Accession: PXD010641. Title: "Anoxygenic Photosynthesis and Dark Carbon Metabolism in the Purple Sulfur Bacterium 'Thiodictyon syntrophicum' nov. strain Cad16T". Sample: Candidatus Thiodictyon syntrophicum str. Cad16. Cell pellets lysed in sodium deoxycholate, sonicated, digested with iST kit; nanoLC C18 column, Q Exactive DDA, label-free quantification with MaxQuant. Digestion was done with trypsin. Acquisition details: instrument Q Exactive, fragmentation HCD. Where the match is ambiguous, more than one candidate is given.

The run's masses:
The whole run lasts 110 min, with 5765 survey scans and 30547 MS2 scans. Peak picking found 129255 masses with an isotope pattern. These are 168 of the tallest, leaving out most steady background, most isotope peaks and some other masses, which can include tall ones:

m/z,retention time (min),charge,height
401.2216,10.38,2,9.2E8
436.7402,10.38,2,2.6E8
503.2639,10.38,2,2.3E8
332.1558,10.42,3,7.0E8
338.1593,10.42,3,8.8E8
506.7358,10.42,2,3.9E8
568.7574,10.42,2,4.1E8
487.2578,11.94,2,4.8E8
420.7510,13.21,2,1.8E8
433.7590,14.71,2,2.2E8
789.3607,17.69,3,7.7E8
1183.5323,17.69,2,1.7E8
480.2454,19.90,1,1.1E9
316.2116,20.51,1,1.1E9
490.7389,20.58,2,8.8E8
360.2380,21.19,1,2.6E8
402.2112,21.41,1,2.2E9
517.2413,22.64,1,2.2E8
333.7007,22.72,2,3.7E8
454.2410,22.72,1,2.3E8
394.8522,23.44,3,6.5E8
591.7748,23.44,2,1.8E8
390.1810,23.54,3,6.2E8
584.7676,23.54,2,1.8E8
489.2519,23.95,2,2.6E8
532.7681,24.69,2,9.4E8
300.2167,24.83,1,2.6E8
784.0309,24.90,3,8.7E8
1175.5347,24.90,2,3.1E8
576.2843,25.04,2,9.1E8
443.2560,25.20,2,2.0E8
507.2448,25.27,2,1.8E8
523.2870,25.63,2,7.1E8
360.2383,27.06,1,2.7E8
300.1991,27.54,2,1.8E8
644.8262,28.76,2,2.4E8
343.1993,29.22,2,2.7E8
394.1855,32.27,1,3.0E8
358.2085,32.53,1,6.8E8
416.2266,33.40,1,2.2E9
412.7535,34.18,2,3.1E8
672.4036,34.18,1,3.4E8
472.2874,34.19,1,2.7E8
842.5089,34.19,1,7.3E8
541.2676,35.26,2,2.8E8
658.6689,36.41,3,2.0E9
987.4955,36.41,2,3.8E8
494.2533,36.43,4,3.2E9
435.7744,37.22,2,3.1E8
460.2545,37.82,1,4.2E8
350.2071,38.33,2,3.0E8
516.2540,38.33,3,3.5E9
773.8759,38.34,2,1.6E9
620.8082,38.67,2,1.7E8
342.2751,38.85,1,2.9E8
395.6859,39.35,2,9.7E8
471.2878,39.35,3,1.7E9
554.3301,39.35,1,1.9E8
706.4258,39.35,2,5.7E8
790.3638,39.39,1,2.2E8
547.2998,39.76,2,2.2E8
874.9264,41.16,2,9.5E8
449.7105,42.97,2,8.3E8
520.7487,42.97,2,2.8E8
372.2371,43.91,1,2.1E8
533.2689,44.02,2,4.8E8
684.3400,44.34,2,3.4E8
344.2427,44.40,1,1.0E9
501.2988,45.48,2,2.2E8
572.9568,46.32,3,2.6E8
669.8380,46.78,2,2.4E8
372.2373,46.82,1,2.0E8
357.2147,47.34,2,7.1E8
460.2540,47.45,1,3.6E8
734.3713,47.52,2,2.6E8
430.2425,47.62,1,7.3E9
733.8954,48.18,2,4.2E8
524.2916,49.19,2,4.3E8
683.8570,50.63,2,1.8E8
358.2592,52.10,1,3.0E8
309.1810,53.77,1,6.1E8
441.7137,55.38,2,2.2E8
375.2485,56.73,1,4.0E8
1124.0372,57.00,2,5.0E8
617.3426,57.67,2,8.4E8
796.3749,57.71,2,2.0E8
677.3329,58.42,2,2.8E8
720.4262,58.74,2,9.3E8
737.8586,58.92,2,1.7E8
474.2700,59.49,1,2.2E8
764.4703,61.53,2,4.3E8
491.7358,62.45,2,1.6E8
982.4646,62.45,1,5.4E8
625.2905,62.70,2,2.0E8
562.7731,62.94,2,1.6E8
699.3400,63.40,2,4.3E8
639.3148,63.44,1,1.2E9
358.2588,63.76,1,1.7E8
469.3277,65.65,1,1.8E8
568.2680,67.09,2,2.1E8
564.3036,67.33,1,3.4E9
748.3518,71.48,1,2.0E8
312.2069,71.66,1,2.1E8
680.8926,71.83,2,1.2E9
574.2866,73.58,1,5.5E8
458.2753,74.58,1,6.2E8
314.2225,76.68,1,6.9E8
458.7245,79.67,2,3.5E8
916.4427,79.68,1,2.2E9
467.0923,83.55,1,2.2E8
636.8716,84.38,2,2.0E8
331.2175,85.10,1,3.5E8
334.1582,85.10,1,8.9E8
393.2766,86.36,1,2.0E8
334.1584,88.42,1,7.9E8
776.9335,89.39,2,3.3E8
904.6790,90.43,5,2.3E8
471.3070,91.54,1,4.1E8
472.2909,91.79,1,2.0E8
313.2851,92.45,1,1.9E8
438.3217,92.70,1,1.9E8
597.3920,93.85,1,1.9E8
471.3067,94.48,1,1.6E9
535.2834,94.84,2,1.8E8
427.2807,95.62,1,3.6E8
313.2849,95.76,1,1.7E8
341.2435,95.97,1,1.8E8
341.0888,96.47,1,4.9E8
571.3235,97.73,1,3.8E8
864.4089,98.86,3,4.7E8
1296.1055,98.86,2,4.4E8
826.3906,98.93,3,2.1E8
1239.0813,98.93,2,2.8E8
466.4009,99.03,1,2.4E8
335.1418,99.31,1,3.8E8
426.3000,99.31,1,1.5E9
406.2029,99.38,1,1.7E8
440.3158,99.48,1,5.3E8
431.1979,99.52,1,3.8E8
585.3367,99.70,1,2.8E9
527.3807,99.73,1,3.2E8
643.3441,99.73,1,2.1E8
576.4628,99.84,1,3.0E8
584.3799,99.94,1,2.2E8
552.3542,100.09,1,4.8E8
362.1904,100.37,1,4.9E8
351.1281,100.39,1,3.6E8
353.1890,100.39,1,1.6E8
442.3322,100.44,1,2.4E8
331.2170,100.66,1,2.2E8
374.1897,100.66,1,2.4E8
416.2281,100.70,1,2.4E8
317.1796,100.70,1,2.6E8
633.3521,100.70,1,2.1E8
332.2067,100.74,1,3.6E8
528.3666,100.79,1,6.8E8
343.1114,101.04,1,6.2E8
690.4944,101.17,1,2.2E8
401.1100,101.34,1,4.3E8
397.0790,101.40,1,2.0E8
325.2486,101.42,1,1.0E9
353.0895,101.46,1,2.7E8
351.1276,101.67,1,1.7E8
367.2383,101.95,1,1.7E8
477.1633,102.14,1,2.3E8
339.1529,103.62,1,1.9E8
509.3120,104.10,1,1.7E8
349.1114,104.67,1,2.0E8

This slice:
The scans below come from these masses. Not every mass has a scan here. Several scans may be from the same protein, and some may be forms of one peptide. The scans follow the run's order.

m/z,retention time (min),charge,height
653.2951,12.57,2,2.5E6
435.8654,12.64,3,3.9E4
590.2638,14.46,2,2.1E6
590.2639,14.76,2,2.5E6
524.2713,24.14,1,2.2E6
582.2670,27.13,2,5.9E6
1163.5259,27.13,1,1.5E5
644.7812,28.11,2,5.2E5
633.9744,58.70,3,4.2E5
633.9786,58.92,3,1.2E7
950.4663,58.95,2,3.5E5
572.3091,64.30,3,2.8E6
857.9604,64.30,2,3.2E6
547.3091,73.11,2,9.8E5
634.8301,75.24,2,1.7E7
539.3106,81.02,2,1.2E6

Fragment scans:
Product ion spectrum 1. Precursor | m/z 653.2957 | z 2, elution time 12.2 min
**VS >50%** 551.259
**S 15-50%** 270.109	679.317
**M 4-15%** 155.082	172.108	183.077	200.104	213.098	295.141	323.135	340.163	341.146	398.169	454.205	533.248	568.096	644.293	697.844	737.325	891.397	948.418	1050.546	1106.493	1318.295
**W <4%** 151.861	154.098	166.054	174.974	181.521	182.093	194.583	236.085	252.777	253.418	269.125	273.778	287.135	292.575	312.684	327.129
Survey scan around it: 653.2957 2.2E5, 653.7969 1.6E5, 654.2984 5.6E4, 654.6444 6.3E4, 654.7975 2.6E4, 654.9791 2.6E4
Proposed peptide: QASAGPDGAPPSGHG
Probability correct: 0.99
Matched peaks: y2 at 213.098, y5 at 454.205, y6 at 551.259, y8 at 679.317, y8++ at 340.163, y10 at 891.397, y11 at 948.418, y13 at 1106.493, b2 at 200.104, b3 at 287.135, y6-H2O at 533.248, b2-H2O at 182.093, b2-NH3 at 183.077, b3-H2O at 269.125, b3-NH3 at 270.109, b4-NH3 at 341.146, b5-NH3 at 398.169, b9-H2O at 737.325, a2 at 172.108, precursor-H2O++ at 644.293, internal GP at 155.082, internal GPDG at 327.129

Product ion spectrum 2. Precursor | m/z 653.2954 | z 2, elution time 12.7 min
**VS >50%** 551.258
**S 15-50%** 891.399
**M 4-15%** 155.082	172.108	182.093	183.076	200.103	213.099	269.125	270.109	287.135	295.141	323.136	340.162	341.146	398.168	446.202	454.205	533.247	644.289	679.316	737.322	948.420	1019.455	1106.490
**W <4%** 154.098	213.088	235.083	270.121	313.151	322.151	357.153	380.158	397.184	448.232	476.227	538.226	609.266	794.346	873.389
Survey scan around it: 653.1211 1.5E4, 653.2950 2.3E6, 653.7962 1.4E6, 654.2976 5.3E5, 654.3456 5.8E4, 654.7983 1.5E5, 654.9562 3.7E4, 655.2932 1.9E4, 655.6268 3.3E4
The same precursor as scan 1. Shared peaks include scan 1's y2, y5, y6, y8, y8++, y10, y11 and y13.
Proposed peptide: QASAGPDGAPPSGHG
Probability correct: 0.99
Matched peaks: y2 at 213.099, y3 at 270.121, y4 at 357.153, y5 at 454.205, y6 at 551.258, y8 at 679.316, y8++ at 340.162, y9 at 794.346, y10 at 891.399, y10++ at 446.202, y11 at 948.420, y12 at 1019.455, y13 at 1106.490, b2 at 200.103, b3 at 287.135, y6-H2O at 533.247, y10-H2O at 873.389, b2-H2O at 182.093, b2-NH3 at 183.076, b3-H2O at 269.125, b3-NH3 at 270.109, b4-NH3 at 341.146, b5-H2O at 397.184, b5-NH3 at 398.168, b7-H2O at 609.266, b9-H2O at 737.322, a2 at 172.108, precursor-H2O++ at 644.289, internal GP at 155.082, internal PD at 213.088, internal SAGP at 313.151, internal PPSGH at 476.227

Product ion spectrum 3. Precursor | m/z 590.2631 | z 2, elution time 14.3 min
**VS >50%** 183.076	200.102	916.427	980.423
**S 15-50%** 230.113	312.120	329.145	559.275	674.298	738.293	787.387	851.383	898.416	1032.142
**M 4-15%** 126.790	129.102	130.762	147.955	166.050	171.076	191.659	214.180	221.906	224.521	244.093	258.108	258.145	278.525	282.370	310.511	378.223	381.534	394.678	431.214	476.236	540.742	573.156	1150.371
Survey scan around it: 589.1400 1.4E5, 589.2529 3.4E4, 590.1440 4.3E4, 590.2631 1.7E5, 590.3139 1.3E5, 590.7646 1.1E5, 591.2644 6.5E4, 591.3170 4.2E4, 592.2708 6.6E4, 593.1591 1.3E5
Proposed peptide: AQELDM(ox)AEEK
Probability correct: 0.90
Matched peaks: y4 at 476.236, y6 at 738.293, y7 at 851.383, y8 at 980.423, b2 at 200.102, b3 at 329.145, y1-H2O at 129.102, y2-H2O at 258.145, y5-CH4SO at 559.275, y6-CH4SO at 674.298, y7-CH4SO at 787.387, y8-CH4SO at 916.427, b2-NH3 at 183.076, b3-NH3 at 312.120, internal QE-CO at 230.113, internal QE at 258.108

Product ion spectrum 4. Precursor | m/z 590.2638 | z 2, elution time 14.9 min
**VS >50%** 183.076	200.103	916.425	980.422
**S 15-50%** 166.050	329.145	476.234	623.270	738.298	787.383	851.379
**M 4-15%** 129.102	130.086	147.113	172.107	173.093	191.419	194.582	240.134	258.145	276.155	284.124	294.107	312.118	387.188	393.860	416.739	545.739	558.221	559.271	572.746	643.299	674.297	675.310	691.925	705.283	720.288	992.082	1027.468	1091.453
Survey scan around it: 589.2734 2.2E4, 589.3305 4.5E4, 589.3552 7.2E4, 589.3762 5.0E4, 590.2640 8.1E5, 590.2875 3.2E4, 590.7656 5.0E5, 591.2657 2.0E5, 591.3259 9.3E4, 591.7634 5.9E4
Same precursor as scan 3. The peaks in common include that scan's b2, b3, y4, y6, y7 and y8.
Proposed peptide: AQELDM(ox)AEEK
Probability correct: 0.99
Matched peaks: y1 at 147.113, y2 at 276.155, y4 at 476.234, y5 at 623.270, y6 at 738.298, y7 at 851.379, y8 at 980.422, b2 at 200.103, b3 at 329.145, y1-H2O at 129.102, y1-NH3 at 130.086, y2-H2O at 258.145, y3-H2O at 387.188, y5-CH4SO at 559.271, y6-CH4SO at 674.297, y6-H2O at 720.288, y7-CH4SO at 787.383, y8-CH4SO at 916.425, y9-NH3 at 1091.453, y9-H2O++ at 545.739, b2-NH3 at 183.076, b3-NH3 at 312.118, a2 at 172.107

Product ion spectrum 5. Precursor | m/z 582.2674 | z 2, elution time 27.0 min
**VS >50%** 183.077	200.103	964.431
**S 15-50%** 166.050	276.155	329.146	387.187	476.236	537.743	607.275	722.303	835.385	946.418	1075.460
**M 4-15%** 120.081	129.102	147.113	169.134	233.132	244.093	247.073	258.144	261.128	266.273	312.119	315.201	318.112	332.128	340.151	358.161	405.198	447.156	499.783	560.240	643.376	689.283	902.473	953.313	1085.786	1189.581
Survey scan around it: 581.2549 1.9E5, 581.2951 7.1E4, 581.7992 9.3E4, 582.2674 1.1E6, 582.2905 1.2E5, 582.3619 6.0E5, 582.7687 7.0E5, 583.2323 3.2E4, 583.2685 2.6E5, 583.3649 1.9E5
Relative to scan 3, the neutral mass is about 15.99 Da lighter. Shared peaks include that scan's b2, b3 and y4. Moved by the same mass: scan 3's y6 to 722.303, y7 to 835.385, y8 to 964.431.
Proposed peptide: AQELDMAEEK
Probability correct: 0.99
Matched peaks: y1 at 147.113, y2 at 276.155, y3 at 405.198, y4 at 476.236, y5 at 607.275, y6 at 722.303, y7 at 835.385, y8 at 964.431, b2 at 200.103, b3 at 329.146, y1-H2O at 129.102, y2-H2O at 258.144, y3-H2O at 387.187, y8-H2O at 946.418, y9-NH3 at 1075.460, y9-H2O++ at 537.743, b2-NH3 at 183.077, b3-NH3 at 312.119, internal DM at 247.073, internal DMA at 318.112, internal MAE at 332.128, internal ELD-H2O at 340.151, internal ELD at 358.161, internal DMAE at 447.156

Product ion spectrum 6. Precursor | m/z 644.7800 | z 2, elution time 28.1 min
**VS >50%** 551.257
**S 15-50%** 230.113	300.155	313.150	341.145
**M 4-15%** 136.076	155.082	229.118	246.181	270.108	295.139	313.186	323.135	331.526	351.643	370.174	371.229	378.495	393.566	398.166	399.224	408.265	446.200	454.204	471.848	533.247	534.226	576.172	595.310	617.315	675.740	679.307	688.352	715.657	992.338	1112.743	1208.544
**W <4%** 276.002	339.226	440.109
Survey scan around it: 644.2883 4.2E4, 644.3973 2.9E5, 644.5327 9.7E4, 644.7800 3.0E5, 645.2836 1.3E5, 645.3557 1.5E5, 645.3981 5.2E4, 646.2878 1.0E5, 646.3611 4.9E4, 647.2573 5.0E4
Relative to scan 2, this peptide measures about 17.03 Da lighter. Shared peaks include scan 2's y5, y6 and y10++. Shifted by that mass: scan 2's b3 to 270.108.
Proposed peptide: (pyro)-QASAGPDGAPPSGHG
Probability correct: 0.90
Matched peaks: y5 at 454.204, y6 at 551.257, y10++ at 446.200, b3 at 270.108, b4 at 341.145, b5 at 398.166, y6-H2O at 533.247, b4-H2O at 323.135, a2 at 155.082, a4 at 313.150, a5 at 370.174, internal ASA at 230.113

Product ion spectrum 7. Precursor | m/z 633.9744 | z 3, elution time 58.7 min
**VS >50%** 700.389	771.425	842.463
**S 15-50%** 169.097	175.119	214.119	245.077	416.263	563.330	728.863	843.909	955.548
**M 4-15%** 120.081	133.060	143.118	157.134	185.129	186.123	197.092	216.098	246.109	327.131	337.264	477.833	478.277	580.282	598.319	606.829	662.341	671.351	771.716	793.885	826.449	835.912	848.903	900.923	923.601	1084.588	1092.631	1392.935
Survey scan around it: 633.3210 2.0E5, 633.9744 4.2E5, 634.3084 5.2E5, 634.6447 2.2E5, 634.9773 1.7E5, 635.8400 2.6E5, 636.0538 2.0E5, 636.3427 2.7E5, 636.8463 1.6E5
Proposed peptide: VNTEDEQEIAAHFQIR
Probability correct: 0.90
Matched peaks: y1 at 175.119, y3 at 416.263, y4 at 563.330, y5 at 700.389, y6 at 771.425, y7 at 842.463, y8 at 955.548, y8++ at 478.277, y9 at 1084.588, y10++ at 606.829, y11++ at 671.351, y12++ at 728.863, y14++ at 843.909, y15++ at 900.923, b2 at 214.119, y10-NH3++ at 598.319, y11-H2O++ at 662.341, b2-NH3 at 197.092, a2 at 186.123, internal IA-CO at 157.134, internal IA at 185.129, internal NT at 216.098, internal ED at 245.077, immonium F at 120.081

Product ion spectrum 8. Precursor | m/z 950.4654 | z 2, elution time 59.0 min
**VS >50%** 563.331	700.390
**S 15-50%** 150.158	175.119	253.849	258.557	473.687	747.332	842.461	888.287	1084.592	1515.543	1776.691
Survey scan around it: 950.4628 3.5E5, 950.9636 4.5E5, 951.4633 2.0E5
Same neutral mass as scan 7, in a different charge state and at about the same time. Recurring here: that scan's y1, y4, y5, y7 and y9.
Proposed peptide: VNTEDEQEIAAHFQIR
Probability correct: 0.90
Matched peaks: y1 at 175.119, y4 at 563.331, y5 at 700.390, y7 at 842.461, y9 at 1084.592

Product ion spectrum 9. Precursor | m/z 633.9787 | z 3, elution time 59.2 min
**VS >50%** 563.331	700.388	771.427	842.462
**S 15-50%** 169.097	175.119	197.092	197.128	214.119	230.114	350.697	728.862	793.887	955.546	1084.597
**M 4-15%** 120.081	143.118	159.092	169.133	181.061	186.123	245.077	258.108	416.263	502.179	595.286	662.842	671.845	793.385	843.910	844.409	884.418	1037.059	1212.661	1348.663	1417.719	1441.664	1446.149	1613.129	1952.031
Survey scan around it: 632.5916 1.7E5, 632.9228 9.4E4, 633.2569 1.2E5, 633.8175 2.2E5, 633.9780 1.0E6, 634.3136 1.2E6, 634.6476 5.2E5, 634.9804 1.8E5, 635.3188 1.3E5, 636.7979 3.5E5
Same neutral mass as scan 8, in a different charge state and at about the same time. Recurring here: that scan's y1, y4, y5, y7 and y9.
Proposed peptide: VNTEDEQEIAAHFQIR
Probability correct: 0.99
Matched peaks: y1 at 175.119, y3 at 416.263, y4 at 563.331, y5 at 700.388, y5++ at 350.697, y6 at 771.427, y7 at 842.462, y8 at 955.546, y9 at 1084.597, y10 at 1212.661, y12++ at 728.862, y13++ at 793.385, y14++ at 843.910, b2 at 214.119, y11-NH3++ at 662.842, b2-NH3 at 197.092, a2 at 186.123, internal EQ-CO at 230.114, internal ED at 245.077, internal EQ at 258.108, internal EDEQ at 502.179, immonium F at 120.081, y13++ isotope at 793.887, y14++ isotope at 844.409

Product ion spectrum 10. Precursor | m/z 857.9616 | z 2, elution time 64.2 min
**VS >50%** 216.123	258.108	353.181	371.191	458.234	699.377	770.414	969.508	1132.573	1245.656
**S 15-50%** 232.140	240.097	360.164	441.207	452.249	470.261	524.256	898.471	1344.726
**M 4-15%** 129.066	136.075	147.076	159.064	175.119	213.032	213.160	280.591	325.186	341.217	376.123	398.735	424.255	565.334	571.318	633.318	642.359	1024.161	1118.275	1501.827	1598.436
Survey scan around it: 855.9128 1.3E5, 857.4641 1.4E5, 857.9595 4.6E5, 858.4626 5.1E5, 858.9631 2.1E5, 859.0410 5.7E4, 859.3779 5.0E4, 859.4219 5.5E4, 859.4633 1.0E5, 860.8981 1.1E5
Proposed peptide: EQIVIYAQAGALPEGR
Probability correct: 0.99
Matched peaks: y1 at 175.119, y2 at 232.140, y4 at 458.234, y5 at 571.318, y6 at 642.359, y7 at 699.377, y8 at 770.414, y9 at 898.471, y10 at 969.508, y11 at 1132.573, y12 at 1245.656, y13 at 1344.726, b2 at 258.108, b3 at 371.191, b4 at 470.261, y4-NH3 at 441.207, b2-H2O at 240.097, b3-H2O at 353.181, b4-H2O at 452.249, b5-H2O at 565.334, internal AG at 129.066, internal IV at 213.160, internal QIV at 341.217, immonium Y at 136.075

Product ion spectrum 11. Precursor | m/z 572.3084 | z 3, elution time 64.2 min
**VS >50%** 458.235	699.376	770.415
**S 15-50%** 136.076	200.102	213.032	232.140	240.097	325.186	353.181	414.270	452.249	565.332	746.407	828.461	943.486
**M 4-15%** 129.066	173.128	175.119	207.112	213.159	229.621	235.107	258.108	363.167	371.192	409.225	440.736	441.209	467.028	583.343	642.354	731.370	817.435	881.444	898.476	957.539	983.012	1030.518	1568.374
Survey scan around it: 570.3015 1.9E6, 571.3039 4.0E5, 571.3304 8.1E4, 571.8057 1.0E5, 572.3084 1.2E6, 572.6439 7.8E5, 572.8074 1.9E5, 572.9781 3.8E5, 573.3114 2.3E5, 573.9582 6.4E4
Same neutral mass as scan 10, in a different charge state and at about the same time. Recurring here: scan 10's b3, y1, y2, y4, y6, y7, y8 and y9.
Proposed peptide: EQIVIYAQAGALPEGR
Probability correct: 0.99
Matched peaks: y1 at 175.119, y2 at 232.140, y4 at 458.235, y4++ at 229.621, y6 at 642.354, y7 at 699.376, y8 at 770.415, y9 at 898.476, b2 at 258.108, b3 at 371.192, b5 at 583.343, b6 at 746.407, y4-NH3 at 441.209, y9-NH3 at 881.444, y9-H2O++ at 440.736, b2-H2O at 240.097, b3-H2O at 353.181, b4-H2O at 452.249, b5-H2O at 565.332, internal AG at 129.066, internal AQ at 200.102, internal YA-CO at 207.112, internal IV at 213.159, internal YA at 235.107, internal YAQ at 363.167, immonium Y at 136.076

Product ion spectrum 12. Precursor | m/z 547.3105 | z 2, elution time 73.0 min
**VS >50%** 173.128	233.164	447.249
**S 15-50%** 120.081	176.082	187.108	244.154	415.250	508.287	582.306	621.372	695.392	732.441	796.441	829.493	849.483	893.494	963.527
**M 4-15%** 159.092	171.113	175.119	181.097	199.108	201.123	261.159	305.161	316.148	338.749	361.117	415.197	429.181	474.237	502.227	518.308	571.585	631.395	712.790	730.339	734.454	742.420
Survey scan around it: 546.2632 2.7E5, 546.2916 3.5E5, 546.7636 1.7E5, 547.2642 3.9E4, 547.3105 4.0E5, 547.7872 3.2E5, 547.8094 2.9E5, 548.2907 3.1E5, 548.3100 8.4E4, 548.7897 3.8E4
Proposed peptide: SIPTLM(ox)IFR
Probability correct: 0.98
Matched peaks: y1 at 175.119, y4 at 582.306, y5 at 695.392, y6 at 796.441, y7 at 893.494, y7++ at 447.249, b2 at 201.123, y2-NH3 at 305.161, y4-CH4SO at 518.308, y5-CH4SO at 631.395, y6-CH4SO at 732.441, y7-CH4SO at 829.493, y7-CH4SO++ at 415.250, a2 at 173.128, internal PT-CO at 171.113, internal PT-H2O at 181.097, internal PT at 199.108, internal IF-CO at 233.164, internal IF at 261.159, immonium F at 120.081
Likely co-fragmented peptide: MNDLISVFR (2+), giving b3 at 361.117, y4 at 508.287, y5 at 621.372, y6 at 734.454, y7 at 849.483, y8 at 963.527

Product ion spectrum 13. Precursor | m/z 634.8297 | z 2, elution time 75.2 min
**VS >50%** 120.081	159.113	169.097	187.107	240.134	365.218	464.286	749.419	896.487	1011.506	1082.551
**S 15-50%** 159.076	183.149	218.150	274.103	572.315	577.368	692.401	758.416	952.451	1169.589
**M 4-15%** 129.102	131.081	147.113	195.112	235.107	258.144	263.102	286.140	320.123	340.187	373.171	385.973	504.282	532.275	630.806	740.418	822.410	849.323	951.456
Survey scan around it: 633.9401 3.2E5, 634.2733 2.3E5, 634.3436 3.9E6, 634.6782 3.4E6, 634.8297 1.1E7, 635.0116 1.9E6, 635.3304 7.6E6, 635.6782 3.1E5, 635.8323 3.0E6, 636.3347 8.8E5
Proposed peptide: VSADFGDIVFAK
Probability correct: 0.99
Matched peaks: y1 at 147.113, y2 at 218.150, y3 at 365.218, y4 at 464.286, y5 at 577.368, y6 at 692.401, y7 at 749.419, y8 at 896.487, y9 at 1011.506, y10 at 1082.551, y11 at 1169.589, b2 at 187.107, b3 at 258.144, b4 at 373.171, y1-H2O at 129.102, b2-H2O at 169.097, b3-H2O at 240.134, a2 at 159.113, internal SA-CO at 131.081, internal SA at 159.076, internal DF-CO at 235.107, internal DF at 263.102, internal SAD at 274.103, internal GDI at 286.140, internal DFG at 320.123, immonium F at 120.081

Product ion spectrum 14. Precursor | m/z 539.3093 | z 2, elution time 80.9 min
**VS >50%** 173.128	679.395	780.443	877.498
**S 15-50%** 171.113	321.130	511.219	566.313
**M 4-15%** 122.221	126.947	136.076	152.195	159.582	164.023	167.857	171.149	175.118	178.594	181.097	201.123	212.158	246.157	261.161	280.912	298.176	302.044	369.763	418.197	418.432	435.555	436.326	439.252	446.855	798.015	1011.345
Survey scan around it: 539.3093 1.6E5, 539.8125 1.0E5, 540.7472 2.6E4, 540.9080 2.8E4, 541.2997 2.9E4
Compared with scan 12, the neutral mass is about 16.00 Da lighter. Recurring here: scan 12's b2 and y1. Shifted by that mass, divided by the ion's charge: that scan's y4 to 566.313, y5 to 679.395, y6 to 780.443, y7 to 877.498, y7++ to 439.252.
Proposed peptide: SIPTLMIFR
Probability correct: 0.99
Matched peaks: y1 at 175.118, y4 at 566.313, y5 at 679.395, y6 at 780.443, y7 at 877.498, y7++ at 439.252, b2 at 201.123, b3 at 298.176, a2 at 173.128, internal IF at 261.161

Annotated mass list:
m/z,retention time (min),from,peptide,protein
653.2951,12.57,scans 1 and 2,QASAGPDGAPPSGHG,Thioredoxin (A0A2K8U5I8)
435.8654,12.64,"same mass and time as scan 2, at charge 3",QASAGPDGAPPSGHG,Thioredoxin (A0A2K8U5I8)
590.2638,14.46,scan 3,AQELDM(ox)AEEK,Thioredoxin (A0A2K8U5I8)
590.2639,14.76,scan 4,AQELDM(ox)AEEK,Thioredoxin (A0A2K8U5I8)
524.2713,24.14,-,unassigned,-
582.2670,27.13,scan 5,AQELDMAEEK,Thioredoxin (A0A2K8U5I8)
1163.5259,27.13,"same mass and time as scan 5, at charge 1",AQELDMAEEK,Thioredoxin (A0A2K8U5I8)
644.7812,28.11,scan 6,(pyro)-QASAGPDGAPPSGHG,Thioredoxin (A0A2K8U5I8)
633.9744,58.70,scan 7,VNTEDEQEIAAHFQIR,Thioredoxin (A0A2K8U5I8)
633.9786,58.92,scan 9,VNTEDEQEIAAHFQIR,Thioredoxin (A0A2K8U5I8)
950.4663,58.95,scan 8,VNTEDEQEIAAHFQIR,Thioredoxin (A0A2K8U5I8)
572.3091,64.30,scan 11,EQIVIYAQAGALPEGR,Thioredoxin (A0A2K8U5I8)
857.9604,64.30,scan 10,EQIVIYAQAGALPEGR,Thioredoxin (A0A2K8U5I8)
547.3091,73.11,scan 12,SIPTLM(ox)IFR,Thioredoxin (A0A2K8U5I8)
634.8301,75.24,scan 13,VSADFGDIVFAK,Thioredoxin (A0A2K8U5I8)
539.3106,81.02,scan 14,SIPTLMIFR,Thioredoxin (A0A2K8U5I8)

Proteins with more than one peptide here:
- Scans 1, 2, 3, 4, 5, 6, 7, 8, 9, 10, 11, 12, 13 and 14: 6 peptides of Thioredoxin (THSYN_06650, A0A2K8U5I8, Candidatus Thiodictyon). These scans cover residues 43-95, 103-112 and 119-133 of its 133 residues.